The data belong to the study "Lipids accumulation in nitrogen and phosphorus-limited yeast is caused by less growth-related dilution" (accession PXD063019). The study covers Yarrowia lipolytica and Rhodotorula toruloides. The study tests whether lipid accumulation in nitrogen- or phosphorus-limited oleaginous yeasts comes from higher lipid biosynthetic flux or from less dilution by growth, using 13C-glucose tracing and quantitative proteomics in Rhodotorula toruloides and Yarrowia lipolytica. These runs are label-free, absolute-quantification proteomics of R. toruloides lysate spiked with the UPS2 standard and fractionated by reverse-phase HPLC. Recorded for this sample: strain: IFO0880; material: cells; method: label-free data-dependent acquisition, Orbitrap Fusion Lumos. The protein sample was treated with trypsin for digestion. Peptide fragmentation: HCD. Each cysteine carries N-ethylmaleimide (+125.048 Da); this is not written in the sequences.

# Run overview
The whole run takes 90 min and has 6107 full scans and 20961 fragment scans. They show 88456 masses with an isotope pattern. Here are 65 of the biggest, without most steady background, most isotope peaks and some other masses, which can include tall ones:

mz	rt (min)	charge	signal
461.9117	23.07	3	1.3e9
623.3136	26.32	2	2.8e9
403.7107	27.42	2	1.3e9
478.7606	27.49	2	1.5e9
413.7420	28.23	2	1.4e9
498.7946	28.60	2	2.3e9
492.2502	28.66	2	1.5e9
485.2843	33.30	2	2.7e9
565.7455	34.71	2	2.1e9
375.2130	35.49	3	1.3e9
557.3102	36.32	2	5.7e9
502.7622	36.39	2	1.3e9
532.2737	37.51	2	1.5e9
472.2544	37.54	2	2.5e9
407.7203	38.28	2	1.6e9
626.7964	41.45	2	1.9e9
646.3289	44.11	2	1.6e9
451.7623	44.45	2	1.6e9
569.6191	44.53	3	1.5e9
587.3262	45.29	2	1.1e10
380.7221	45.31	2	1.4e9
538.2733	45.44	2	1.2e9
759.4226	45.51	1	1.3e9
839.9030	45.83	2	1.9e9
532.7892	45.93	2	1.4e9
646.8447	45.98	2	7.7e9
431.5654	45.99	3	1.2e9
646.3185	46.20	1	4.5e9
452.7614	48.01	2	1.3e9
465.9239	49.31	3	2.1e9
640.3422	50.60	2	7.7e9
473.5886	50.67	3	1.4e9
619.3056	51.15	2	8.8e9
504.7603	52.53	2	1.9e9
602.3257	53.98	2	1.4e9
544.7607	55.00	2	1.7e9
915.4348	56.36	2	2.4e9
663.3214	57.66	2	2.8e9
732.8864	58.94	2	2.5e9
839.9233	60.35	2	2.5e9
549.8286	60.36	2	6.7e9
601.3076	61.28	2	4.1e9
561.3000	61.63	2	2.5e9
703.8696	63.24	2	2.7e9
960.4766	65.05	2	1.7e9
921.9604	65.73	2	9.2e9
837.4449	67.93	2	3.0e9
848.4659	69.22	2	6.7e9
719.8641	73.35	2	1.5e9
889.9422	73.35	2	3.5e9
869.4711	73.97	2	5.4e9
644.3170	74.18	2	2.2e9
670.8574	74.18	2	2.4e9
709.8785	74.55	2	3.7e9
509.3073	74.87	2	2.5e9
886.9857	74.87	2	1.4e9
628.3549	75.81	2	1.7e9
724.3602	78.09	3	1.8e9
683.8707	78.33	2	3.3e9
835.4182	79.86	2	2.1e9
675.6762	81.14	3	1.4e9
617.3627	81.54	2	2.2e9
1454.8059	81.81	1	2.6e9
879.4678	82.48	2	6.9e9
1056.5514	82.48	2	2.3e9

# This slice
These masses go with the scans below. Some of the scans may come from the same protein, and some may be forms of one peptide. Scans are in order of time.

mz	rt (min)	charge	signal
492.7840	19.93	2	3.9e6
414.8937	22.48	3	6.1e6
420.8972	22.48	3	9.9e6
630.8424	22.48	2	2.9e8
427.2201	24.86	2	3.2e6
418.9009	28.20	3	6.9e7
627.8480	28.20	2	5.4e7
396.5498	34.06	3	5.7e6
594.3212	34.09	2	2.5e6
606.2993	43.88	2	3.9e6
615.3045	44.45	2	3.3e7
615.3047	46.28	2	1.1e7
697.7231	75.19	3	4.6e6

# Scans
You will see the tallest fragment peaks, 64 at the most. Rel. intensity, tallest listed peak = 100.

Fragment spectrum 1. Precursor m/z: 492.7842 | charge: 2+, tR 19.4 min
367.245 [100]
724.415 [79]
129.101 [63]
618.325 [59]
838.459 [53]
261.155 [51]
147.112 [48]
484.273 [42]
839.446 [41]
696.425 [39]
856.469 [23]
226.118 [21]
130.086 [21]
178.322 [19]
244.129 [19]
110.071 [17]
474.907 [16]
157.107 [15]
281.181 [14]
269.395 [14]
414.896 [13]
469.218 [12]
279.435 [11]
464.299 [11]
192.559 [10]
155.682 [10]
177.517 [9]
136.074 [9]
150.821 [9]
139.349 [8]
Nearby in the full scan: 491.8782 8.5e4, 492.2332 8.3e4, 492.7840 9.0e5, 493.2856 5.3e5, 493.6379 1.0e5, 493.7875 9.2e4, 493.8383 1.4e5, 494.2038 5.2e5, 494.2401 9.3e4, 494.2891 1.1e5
Labelled peaks:
- 147.112: y1 +K
- 261.155: y2 +N
- 618.325: y5 +PPY
- 367.245: b3 +RPI
- 464.299: b4 +P
- 281.181: b5²⁺ +P
- 724.415: b6 +Y
- 838.459: b7 +N
- 129.101: y1-H2O
- 130.086: y1-NH3
- 244.129: y2-NH3
- 696.425: a6
- 484.273: parent-NH3²⁺
- 136.074: immonium Y
Sequence: RPIPPYNK [almost certain]
Protein: Rpa49 subunit specific to nuclear RNA polymerase I (FGENESH: predicted gene_13.117, A0A0K3CT74)

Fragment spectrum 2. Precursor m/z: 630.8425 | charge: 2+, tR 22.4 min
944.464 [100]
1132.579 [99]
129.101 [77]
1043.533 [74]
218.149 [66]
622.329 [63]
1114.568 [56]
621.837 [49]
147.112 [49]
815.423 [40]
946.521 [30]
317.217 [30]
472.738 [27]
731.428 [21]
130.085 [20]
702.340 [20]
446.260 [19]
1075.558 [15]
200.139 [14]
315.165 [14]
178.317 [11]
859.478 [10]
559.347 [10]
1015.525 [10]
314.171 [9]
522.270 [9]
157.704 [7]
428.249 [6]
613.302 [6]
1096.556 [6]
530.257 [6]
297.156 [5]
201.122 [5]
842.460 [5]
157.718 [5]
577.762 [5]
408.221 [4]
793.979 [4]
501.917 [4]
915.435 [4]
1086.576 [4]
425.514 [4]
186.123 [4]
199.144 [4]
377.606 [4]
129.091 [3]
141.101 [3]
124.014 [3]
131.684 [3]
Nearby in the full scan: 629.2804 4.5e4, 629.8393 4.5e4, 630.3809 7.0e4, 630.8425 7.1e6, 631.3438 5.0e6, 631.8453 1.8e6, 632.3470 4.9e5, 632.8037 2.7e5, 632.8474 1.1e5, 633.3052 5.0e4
Labelled peaks:
- 147.112: y1 +K
- 218.149: y2 +A
- 317.217: y3 +V
- 446.260: y4 +E
- 559.347: y5 +I
- 731.428: y7 +TA
- 859.478: y8 +Q
- 946.521: y9 +S
- 1075.558: y10 +E
- 1132.579: y11 +G
- 186.123: b2 +KG
- 315.165: b3 +E
- 530.257: b5 +SQ
- 702.340: b7 +TA
- 815.423: b8 +I
- 944.464: b9 +E
- 472.738: b9²⁺
- 1043.533: b10 +V
- 522.270: b10²⁺
- 1114.568: b11 +A
- 129.101: y1-H2O
- 130.085: y1-NH3
- 200.139: y2-H2O
- 201.122: y2-NH3
- 428.249: y4-H2O
- 842.460: y8-NH3
- 297.156: b3-H2O
- 1096.556: b11-H2O
- 1086.576: a11
- 621.837: parent-H2O²⁺
- 622.329: parent-NH3²⁺
- 314.171: int. AIE
Sequence: KGESQTAIEVAK [almost certain]
Protein: T-complex protein 1 subunit gamma (AAT19DRAFT_15715, A0A2T0A4M0)

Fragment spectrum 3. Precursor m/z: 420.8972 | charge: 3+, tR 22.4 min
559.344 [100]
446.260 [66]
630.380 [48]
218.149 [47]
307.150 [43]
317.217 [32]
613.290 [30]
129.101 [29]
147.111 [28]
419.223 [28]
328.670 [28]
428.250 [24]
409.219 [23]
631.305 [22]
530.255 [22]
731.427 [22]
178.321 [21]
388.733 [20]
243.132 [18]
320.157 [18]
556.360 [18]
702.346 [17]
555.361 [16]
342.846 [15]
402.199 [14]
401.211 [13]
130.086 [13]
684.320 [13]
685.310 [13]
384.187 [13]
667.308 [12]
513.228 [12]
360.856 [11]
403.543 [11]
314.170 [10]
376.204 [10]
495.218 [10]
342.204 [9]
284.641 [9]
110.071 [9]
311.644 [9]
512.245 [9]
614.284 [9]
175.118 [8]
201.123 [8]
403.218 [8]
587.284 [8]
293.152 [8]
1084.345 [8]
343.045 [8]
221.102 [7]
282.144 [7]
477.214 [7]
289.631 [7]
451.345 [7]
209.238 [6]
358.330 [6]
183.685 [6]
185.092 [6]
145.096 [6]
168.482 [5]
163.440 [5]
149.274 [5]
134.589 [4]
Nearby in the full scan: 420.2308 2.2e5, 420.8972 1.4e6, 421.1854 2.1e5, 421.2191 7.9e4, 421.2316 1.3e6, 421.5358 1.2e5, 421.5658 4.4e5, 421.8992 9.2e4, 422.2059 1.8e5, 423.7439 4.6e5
Same neutral mass as scan 2, at another charge and at about the same time. The peaks in common include scan 2's b5, b7, y1, y2, y3, y4, y5 and y7.
Labelled peaks:
- 147.111: y1 +K
- 218.149: y2 +A
- 317.217: y3 +V
- 446.260: y4 +E
- 559.344: y5 +I
- 630.380: y6 +A
- 731.427: y7 +T
- 402.199: b4
- 530.255: b5 +Q
- 631.305: b6 +T
- 702.346: b7 +A
- 129.101: y1-H2O
- 130.086: y1-NH3
- 201.123: y2-NH3
- 428.250: y4-H2O
- 384.187: b4-H2O
- 512.245: b5-H2O
- 513.228: b5-NH3
- 613.290: b6-H2O
- 307.150: b6-H2O²⁺
- 684.320: b7-H2O
- 685.310: b7-NH3
- 243.132: int. IE
- 314.170: int. AIE
- 342.204: int. IEV
Sequence: KGESQTAIEVAK [almost certain]
Protein: T-complex protein 1 subunit gamma (AAT19DRAFT_15715, A0A2T0A4M0)

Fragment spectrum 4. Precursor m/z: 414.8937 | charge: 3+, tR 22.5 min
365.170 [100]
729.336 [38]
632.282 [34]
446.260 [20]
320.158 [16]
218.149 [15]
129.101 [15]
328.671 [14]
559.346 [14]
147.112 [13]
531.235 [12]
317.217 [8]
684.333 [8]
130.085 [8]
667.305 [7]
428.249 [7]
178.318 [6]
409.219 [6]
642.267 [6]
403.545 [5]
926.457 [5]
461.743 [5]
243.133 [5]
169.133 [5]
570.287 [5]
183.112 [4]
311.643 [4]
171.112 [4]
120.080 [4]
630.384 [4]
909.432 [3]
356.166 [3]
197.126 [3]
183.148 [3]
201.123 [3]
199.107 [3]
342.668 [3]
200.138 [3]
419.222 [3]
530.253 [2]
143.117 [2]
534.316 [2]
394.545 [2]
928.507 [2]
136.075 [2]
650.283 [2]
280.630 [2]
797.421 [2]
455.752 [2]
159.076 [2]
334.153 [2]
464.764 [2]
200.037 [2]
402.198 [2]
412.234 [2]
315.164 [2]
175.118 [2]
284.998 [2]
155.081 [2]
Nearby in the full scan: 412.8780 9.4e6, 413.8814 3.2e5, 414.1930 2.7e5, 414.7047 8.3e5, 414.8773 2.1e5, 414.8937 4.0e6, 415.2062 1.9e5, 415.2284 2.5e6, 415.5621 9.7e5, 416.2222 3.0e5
Relative to scan 3, the neutral mass is about 18.01 Da lighter. The peaks in common include scan 3's b4, b5, y1, y2, y3, y4, y5 and y6. Shifted by that mass: scan 3's b7 to 684.333.
Labelled peaks:
- 147.112: y1 +K
- 218.149: y2 +A
- 317.217: y3 +V
- 446.260: y4 +E
- 559.346: y5 +I
- 630.384: y6 +A
- 928.507: y9 +SQT(-h2o)
- 464.764: y9²⁺
- 315.164: b3 +KGE
- 402.198: b4 +S
- 530.253: b5 +Q
- 684.333: b7 +T(-h2o)A
- 342.668: b7²⁺
- 797.421: b8 +I
- 926.457: b9 +E
- 129.101: y1-H2O
- 130.085: y1-NH3
- 200.138: y2-H2O
- 201.123: y2-NH3
- 428.249: y4-H2O
- 412.234: y8-H2O²⁺
- 455.752: y9-H2O²⁺
- 667.305: b7-NH3
- 334.153: b7-NH3²⁺
- 909.432: b9-NH3
- 409.219: parent-NH3³⁺
Sequence: KGESQT(-h2o)AIEVAK [highly likely]
Protein: T-complex protein 1 subunit gamma (AAT19DRAFT_15715, A0A2T0A4M0)

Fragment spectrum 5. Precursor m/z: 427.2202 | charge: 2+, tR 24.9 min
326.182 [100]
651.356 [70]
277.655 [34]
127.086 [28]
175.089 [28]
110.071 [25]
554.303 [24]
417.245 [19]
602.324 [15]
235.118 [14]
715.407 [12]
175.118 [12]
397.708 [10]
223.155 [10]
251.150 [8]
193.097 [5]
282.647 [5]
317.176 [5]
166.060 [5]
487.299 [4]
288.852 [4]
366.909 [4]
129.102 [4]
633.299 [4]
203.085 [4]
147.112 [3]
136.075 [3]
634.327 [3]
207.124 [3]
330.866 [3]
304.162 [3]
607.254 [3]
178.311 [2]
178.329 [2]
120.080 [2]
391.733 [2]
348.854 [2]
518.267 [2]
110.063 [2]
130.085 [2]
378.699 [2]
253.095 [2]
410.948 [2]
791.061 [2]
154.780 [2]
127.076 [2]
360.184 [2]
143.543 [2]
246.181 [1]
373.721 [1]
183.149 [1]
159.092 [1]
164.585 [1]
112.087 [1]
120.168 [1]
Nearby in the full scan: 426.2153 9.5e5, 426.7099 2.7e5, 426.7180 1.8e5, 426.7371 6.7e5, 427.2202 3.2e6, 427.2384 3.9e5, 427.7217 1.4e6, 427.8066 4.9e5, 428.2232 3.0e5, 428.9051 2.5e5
Labelled peaks:
- 175.118: y1 +R
- 304.162: y2 +E
- 417.245: y3 +L
- 554.303: y4 +H
- 277.655: y4²⁺
- 651.356: y5 +P
- 326.182: y5²⁺
- 203.085: b2 +AM
- 634.327: y5-NH3
- 317.176: y5-H2O²⁺
- 175.089: a2
- 207.124: int. PH-CO
- 223.155: int. HL-CO
- 235.118: int. PH
- 251.150: int. HL
- 110.071: immonium H
- 112.087: immonium R-NH3
Sequence: AMPHLER [almost certain]
Protein: T-complex protein 1 subunit gamma (AAT19DRAFT_15715, A0A2T0A4M0)

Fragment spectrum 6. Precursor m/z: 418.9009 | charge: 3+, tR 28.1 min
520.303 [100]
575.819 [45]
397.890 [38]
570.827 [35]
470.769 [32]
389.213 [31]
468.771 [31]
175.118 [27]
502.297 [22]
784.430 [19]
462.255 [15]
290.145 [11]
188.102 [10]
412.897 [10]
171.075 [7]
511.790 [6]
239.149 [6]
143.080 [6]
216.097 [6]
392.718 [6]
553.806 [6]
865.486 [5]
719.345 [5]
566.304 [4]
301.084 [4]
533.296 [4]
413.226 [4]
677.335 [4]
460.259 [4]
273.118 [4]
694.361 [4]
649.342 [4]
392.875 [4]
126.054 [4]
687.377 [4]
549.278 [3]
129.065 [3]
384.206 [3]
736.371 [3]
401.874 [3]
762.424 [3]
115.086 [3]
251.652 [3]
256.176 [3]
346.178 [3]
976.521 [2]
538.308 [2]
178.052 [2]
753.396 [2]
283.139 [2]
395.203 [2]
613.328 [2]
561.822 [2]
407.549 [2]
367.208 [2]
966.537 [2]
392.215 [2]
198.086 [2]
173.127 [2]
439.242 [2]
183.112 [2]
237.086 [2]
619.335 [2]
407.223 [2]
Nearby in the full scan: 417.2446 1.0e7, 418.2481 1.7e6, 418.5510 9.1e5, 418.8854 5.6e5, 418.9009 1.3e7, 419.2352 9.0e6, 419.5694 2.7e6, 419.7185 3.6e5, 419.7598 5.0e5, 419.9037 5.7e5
Labelled peaks:
- 175.118: y1 +R
- 290.145: y2 +D
- 389.213: y3 +V
- 502.297: y4 +L
- 251.652: y4²⁺
- 687.377: y6 +GQ
- 784.430: y7 +P
- 392.718: y7²⁺
- 470.769: y8²⁺ +R
- 520.303: y9²⁺ +V
- 570.827: y10²⁺ +T
- 216.097: b2 +NT
- 753.396: b7
- 273.118: y2-NH3
- 613.328: y5-NH3
- 384.206: y7-NH3²⁺
- 462.255: y8-NH3²⁺
- 511.790: y9-NH3²⁺
- 561.822: y10-H2O²⁺
- 198.086: b2-H2O
- 736.371: b7-NH3
- 188.102: a2
- 412.897: parent-H2O³⁺
- 413.226: parent-NH3³⁺
- 256.176: int. VR
- 283.139: int. PGQ
- 439.242: int. RPGQ
Sequence: NTVRPGQLVDR [almost certain]
Protein: Rpa49 subunit specific to nuclear RNA polymerase I (FGENESH: predicted gene_13.117, A0A0K3CT74)

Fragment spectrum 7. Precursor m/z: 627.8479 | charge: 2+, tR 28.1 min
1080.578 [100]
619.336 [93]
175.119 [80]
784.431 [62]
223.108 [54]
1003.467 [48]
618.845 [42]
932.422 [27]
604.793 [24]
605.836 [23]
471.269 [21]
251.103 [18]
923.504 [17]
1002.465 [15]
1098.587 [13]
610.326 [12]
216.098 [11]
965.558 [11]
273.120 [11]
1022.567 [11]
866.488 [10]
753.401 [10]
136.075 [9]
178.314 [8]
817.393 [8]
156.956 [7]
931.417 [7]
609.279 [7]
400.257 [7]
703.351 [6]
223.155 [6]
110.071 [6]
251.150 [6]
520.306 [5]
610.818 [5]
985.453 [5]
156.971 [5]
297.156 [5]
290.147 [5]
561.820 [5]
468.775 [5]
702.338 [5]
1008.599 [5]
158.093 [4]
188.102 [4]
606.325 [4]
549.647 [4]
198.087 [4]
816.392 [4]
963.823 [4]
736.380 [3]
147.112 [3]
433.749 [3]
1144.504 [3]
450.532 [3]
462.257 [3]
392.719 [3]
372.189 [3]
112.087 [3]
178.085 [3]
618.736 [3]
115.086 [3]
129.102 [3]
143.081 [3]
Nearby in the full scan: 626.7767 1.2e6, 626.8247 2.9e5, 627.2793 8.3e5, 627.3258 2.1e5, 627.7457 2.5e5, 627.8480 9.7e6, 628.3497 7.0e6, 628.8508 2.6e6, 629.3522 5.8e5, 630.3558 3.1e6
Same neutral mass as scan 6, at another charge and at about the same time. Shared peaks include that scan's b2, b7, y1, y2, y7, y7²⁺ and y9²⁺.
Labelled peaks:
- 175.119: y1 +R
- 290.147: y2 +D
- 784.431: y7
- 392.719: y7²⁺
- 520.306: y9²⁺ +VR
- 216.098: b2 +NT
- 471.269: b4 +VR
- 753.401: b7 +PGQ
- 866.488: b8 +L
- 433.749: b8²⁺
- 965.558: b9 +V
- 1080.578: b10 +D
- 158.093: y1-NH3
- 273.120: y2-NH3
- 372.189: y3-NH3
- 923.504: y8-NH3
- 462.257: y8-NH3²⁺
- 1022.567: y9-NH3
- 561.820: y10-H2O²⁺
- 198.087: b2-H2O
- 297.156: b3-H2O
- 736.380: b7-NH3
- 188.102: a2
- 618.845: parent-H2O²⁺
- 619.336: parent-NH3²⁺
- 112.087: immonium R-NH3
Sequence: NTVRPGQLVDR [almost certain]
Protein: Rpa49 subunit specific to nuclear RNA polymerase I (FGENESH: predicted gene_13.117, A0A0K3CT74)

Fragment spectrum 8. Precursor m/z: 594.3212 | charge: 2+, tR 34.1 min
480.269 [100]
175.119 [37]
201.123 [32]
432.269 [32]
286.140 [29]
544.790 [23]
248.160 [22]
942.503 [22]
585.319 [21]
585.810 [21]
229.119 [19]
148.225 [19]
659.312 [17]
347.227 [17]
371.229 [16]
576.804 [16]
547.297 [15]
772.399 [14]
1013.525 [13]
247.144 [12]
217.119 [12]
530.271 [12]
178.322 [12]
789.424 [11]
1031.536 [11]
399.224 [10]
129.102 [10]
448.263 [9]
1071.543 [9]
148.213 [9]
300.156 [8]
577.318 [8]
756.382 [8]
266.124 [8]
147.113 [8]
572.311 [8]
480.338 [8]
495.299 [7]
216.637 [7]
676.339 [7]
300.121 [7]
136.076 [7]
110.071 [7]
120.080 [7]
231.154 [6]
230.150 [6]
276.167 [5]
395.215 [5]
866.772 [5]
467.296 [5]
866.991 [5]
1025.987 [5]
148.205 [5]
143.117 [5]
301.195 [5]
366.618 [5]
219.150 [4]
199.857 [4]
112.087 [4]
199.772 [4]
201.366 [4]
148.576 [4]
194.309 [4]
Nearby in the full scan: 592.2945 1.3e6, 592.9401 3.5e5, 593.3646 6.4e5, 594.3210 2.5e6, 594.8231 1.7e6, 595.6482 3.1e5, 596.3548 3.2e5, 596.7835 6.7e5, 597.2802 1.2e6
Labelled peaks:
- 175.119: y1 +R
- 432.269: y3 +TR
- 547.297: y4 +D
- 676.339: y5 +E
- 789.424: y6 +L
- 395.215: y6²⁺
- 480.269: y8²⁺ +GL
- 544.790: y9²⁺ +E
- 229.119: b2 +VE
- 286.140: b3 +G
- 399.224: b4 +L
- 756.382: b7 +LED
- 1013.525: b9 +TR
- 530.271: y4-NH3
- 659.312: y5-NH3
- 772.399: y6-NH3
- 942.503: y8-NH3
- 1071.543: y9-NH3
- 201.123: a2
- 371.229: a4
- 585.319: parent-H2O²⁺
- 585.810: parent-NH3²⁺
- 300.156: int. EGL
- 112.087: immonium R-NH3
Sequence: VEGLLEDTRR [almost certain]
Protein: Putative Exopolyphosphatase (FGENESH: predicted gene_6.365, A0A0K3CG82)

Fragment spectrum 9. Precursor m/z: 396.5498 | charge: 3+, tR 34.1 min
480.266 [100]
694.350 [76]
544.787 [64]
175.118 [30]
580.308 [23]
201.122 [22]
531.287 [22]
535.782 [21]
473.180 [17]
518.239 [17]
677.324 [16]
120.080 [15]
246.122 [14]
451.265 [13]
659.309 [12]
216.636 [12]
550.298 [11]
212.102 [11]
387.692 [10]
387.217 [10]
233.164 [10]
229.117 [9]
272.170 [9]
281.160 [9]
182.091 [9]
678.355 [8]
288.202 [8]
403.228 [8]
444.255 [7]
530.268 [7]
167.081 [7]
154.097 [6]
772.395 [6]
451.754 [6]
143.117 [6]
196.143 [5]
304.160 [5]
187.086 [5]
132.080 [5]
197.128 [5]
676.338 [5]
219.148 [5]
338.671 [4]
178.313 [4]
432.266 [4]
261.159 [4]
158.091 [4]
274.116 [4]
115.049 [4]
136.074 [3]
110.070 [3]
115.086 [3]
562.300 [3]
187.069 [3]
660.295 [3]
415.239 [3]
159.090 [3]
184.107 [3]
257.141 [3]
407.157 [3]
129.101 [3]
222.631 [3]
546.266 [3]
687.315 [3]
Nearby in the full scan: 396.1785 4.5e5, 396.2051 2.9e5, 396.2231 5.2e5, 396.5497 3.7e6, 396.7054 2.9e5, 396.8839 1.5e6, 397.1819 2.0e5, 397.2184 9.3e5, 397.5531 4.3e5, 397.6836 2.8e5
Same neutral mass as scan 8, at another charge and at about the same time. The peaks in common include that scan's b2, y1, y3, y5, y8²⁺ and y9²⁺.
Labelled peaks:
- 175.118: y1 +R
- 432.266: y3 +TR
- 216.636: y3²⁺
- 676.338: y5 +ED
- 338.671: y5²⁺
- 451.754: y7²⁺ +LL
- 480.266: y8²⁺ +G
- 544.787: y9²⁺ +E
- 229.117: b2 +VE
- 158.091: y1-NH3
- 415.239: y3-NH3
- 530.268: y4-NH3
- 659.309: y5-NH3
- 772.395: y6-NH3
- 535.782: y9-H2O²⁺
- 201.122: a2
- 187.069: int. EG
Sequence: VEGLLEDTRR [almost certain]
Protein: Putative Exopolyphosphatase (FGENESH: predicted gene_6.365, A0A0K3CG82)

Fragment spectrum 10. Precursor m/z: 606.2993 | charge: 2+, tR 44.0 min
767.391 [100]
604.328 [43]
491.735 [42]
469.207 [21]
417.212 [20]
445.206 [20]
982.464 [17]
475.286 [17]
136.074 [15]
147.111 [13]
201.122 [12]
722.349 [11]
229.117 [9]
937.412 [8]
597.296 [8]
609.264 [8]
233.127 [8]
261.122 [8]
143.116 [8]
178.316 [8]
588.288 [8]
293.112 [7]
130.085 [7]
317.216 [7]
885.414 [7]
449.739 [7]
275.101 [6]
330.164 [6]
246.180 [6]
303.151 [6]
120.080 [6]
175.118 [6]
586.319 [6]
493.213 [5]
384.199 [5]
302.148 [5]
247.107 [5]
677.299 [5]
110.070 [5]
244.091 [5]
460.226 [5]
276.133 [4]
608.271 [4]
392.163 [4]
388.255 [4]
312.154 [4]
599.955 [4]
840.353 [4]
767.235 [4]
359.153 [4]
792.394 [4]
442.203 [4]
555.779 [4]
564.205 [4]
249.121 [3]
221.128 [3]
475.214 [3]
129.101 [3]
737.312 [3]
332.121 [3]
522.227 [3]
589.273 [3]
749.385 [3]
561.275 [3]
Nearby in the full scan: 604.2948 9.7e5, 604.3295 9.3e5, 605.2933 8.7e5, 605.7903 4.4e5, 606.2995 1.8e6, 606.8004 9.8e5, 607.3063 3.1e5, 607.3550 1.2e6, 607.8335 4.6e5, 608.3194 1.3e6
Labelled peaks:
- 147.111: y1 +K
- 246.180: y2 +V
- 317.216: y3 +A
- 388.255: y4 +A
- 475.286: y5 +S
- 604.328: y6 +E
- 767.391: y7 +Y
- 384.199: y7²⁺
- 275.101: b2 +(pyro)-EY
- 332.121: b3 +G
- 445.206: b4 +L
- 608.271: b5 +Y
- 737.312: b6 +E
- 129.101: y1-H2O
- 130.085: y1-NH3
- 586.319: y6-H2O
- 749.385: y7-H2O
- 247.107: a2
- 417.212: a4
- 597.296: parent-H2O²⁺
- 293.112: int. YE
- 359.153: int. ESAA
- 136.074: immonium Y
Sequence: (pyro)-EYGLYESAAVK [more likely than not]
Protein: T-complex protein 1 subunit gamma (AAT19DRAFT_15715, A0A2T0A4M0), if the peptide is right

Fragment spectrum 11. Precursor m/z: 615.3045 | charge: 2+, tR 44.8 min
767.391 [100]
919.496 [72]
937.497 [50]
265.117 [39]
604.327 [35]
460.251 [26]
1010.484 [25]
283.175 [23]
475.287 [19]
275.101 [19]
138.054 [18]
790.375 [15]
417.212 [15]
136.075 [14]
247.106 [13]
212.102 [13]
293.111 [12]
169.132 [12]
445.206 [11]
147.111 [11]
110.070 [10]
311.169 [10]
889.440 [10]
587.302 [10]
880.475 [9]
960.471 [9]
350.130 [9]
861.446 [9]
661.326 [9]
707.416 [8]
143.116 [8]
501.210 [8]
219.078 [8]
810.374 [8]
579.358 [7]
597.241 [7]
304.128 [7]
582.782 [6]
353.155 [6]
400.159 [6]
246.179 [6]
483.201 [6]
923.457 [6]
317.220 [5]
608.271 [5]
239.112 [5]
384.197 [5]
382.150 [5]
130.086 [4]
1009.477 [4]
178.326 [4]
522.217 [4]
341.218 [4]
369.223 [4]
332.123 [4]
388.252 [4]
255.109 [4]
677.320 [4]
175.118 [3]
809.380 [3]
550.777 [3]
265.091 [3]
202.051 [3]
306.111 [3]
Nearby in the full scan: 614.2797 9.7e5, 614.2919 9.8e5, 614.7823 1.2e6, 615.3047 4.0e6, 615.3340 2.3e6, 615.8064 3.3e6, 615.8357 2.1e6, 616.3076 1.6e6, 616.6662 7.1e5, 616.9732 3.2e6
Labelled peaks:
- 147.111: y1 +K
- 246.179: y2 +V
- 317.220: y3 +A
- 388.252: y4 +A
- 475.287: y5 +S
- 604.327: y6 +E
- 767.391: y7 +Y
- 384.197: y7²⁺
- 880.475: y8 +L
- 937.497: y9 +G
- 550.777: y10²⁺ +Y
- 293.111: b2 +EY
- 350.130: b3 +G
- 130.086: y1-NH3
- 587.302: y6-NH3
- 919.496: y9-H2O
- 460.251: y9-H2O²⁺
- 275.101: b2-H2O
- 332.123: b3-H2O
- 445.206: b4-H2O
- 608.271: b5-H2O
- 265.117: a2
- 136.075: immonium Y
Sequence: EYGLYESAAVK [almost certain]
Protein: T-complex protein 1 subunit gamma (AAT19DRAFT_15715, A0A2T0A4M0)

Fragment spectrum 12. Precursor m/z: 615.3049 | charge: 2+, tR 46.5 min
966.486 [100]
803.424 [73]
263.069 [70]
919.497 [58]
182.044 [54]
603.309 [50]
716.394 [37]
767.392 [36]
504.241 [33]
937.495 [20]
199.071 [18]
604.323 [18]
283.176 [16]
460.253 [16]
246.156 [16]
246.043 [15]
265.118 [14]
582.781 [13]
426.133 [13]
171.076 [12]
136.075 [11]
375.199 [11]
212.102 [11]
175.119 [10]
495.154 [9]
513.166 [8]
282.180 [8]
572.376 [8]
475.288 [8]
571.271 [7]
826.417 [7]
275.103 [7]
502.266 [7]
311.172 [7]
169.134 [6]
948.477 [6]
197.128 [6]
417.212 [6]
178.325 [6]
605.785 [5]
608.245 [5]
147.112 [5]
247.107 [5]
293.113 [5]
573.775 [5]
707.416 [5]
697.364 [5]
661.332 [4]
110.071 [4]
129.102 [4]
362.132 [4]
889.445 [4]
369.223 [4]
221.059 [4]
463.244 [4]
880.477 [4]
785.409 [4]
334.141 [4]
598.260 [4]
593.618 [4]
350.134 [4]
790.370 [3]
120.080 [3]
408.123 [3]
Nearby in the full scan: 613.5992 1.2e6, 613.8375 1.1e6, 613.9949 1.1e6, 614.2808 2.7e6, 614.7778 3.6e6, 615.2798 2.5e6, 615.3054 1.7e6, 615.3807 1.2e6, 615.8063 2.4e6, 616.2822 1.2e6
Same precursor as scan 11, but 2 min later. Shared peaks include scan 11's b2, b3, y1, y5, y6, y7, y8 and y9.
Labelled peaks:
- 147.112: y1 +K
- 475.288: y5
- 604.323: y6 +E
- 767.392: y7 +Y
- 880.477: y8 +L
- 937.495: y9 +G
- 293.113: b2 +EY
- 350.134: b3 +G
- 129.102: y1-H2O
- 375.199: y7-H2O²⁺
- 919.497: y9-H2O
- 460.253: y9-H2O²⁺
- 275.103: b2-H2O
- 265.118: a2
- 136.075: immonium Y
Sequence: EYGLYESAAVK [almost certain]
Protein: T-complex protein 1 subunit gamma (AAT19DRAFT_15715, A0A2T0A4M0)
Probable second peptide in the scan: DM(ox)YSLVEEAR, charge 2, m/z 614.78; its peaks: y1 175.119, y2 246.156, b2 263.069, b3 426.133, y4 504.241, b4 513.166, y5 603.309, y6 716.394, y7 803.424, y8 966.486

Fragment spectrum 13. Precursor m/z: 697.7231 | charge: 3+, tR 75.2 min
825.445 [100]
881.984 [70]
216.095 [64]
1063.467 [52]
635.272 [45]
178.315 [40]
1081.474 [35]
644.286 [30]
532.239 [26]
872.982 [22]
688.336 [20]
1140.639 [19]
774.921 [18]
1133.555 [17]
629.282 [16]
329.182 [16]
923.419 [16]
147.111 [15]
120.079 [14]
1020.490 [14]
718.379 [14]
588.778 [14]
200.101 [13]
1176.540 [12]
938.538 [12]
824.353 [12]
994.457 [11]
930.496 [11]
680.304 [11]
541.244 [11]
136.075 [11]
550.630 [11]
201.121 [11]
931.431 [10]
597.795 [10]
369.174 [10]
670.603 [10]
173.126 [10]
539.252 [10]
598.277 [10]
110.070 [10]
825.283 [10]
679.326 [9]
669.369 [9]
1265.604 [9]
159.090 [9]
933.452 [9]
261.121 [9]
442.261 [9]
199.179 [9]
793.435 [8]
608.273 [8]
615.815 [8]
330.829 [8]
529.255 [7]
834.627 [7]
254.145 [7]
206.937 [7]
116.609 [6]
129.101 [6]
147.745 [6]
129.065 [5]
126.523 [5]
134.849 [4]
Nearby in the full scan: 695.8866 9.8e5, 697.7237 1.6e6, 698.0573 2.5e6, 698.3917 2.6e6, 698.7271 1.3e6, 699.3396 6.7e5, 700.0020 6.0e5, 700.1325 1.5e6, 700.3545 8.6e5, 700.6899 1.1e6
Labelled peaks:
- 147.111: y1 +K
- 793.435: y7
- 930.496: y8 +H
- 1140.639: y10 +PL
- 718.379: y13²⁺ +H(ox)AA
- 774.921: y14²⁺ +L
- 825.445: y15²⁺ +T
- 881.984: y16²⁺ +L
- 938.538: y17²⁺ +I
- 216.095: b2 +TN
- 329.182: b3 +I
- 442.261: b4 +L
- 129.101: y1-H2O
- 872.982: y16-H2O²⁺
- 110.070: immonium H
- 120.079: immonium F
Sequence: TNILTLH(ox)AAPLHTFTPTVK [more likely than not]
Protein: Rpa49 subunit specific to nuclear RNA polymerase I (FGENESH: predicted gene_13.117, A0A0K3CT74), if the peptide is right

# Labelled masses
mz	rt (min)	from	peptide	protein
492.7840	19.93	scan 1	RPIPPYNK	Rpa49 subunit specific to nuclear RNA polymerase I (A0A0K3CT74)
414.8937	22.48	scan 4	KGESQT(-h2o)AIEVAK	T-complex protein 1 subunit gamma (A0A2T0A4M0)
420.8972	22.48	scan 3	KGESQTAIEVAK	T-complex protein 1 subunit gamma (A0A2T0A4M0)
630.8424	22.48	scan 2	KGESQTAIEVAK	T-complex protein 1 subunit gamma (A0A2T0A4M0)
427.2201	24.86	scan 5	AMPHLER	T-complex protein 1 subunit gamma (A0A2T0A4M0)
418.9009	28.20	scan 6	NTVRPGQLVDR	Rpa49 subunit specific to nuclear RNA polymerase I (A0A0K3CT74)
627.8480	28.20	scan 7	NTVRPGQLVDR	Rpa49 subunit specific to nuclear RNA polymerase I (A0A0K3CT74)
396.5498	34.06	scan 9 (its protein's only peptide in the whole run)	VEGLLEDTRR	Putative Exopolyphosphatase (A0A0K3CG82) (rests on one peptide)
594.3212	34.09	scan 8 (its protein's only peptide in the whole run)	VEGLLEDTRR	Putative Exopolyphosphatase (A0A0K3CG82) (rests on one peptide)
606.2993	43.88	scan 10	(pyro)-EYGLYESAAVK (uncertain)	T-complex protein 1 subunit gamma (A0A2T0A4M0), if the peptide is right
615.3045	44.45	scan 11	EYGLYESAAVK	T-complex protein 1 subunit gamma (A0A2T0A4M0)
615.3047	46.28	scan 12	EYGLYESAAVK	T-complex protein 1 subunit gamma (A0A2T0A4M0)
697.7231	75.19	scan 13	TNILTLH(ox)AAPLHTFTPTVK (uncertain)	Rpa49 subunit specific to nuclear RNA polymerase I (A0A0K3CT74), if the peptide is right

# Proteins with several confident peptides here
- Scans 1, 6 and 7: 2 peptides of Rpa49 subunit specific to nuclear RNA polymerase I (FGENESH: predicted gene_13.117, A0A0K3CT74). These scans cover residues 213-220 and 312-322 of its 458 residues. Scan 13 may belong here too.
- Scans 2, 3, 4, 5, 11 and 12: 3 peptides of T-complex protein 1 subunit gamma (AAT19DRAFT_15715, A0A2T0A4M0). These scans cover residues 107-113, 247-258 and 489-499 of its 542 residues. Scan 10 may belong here too.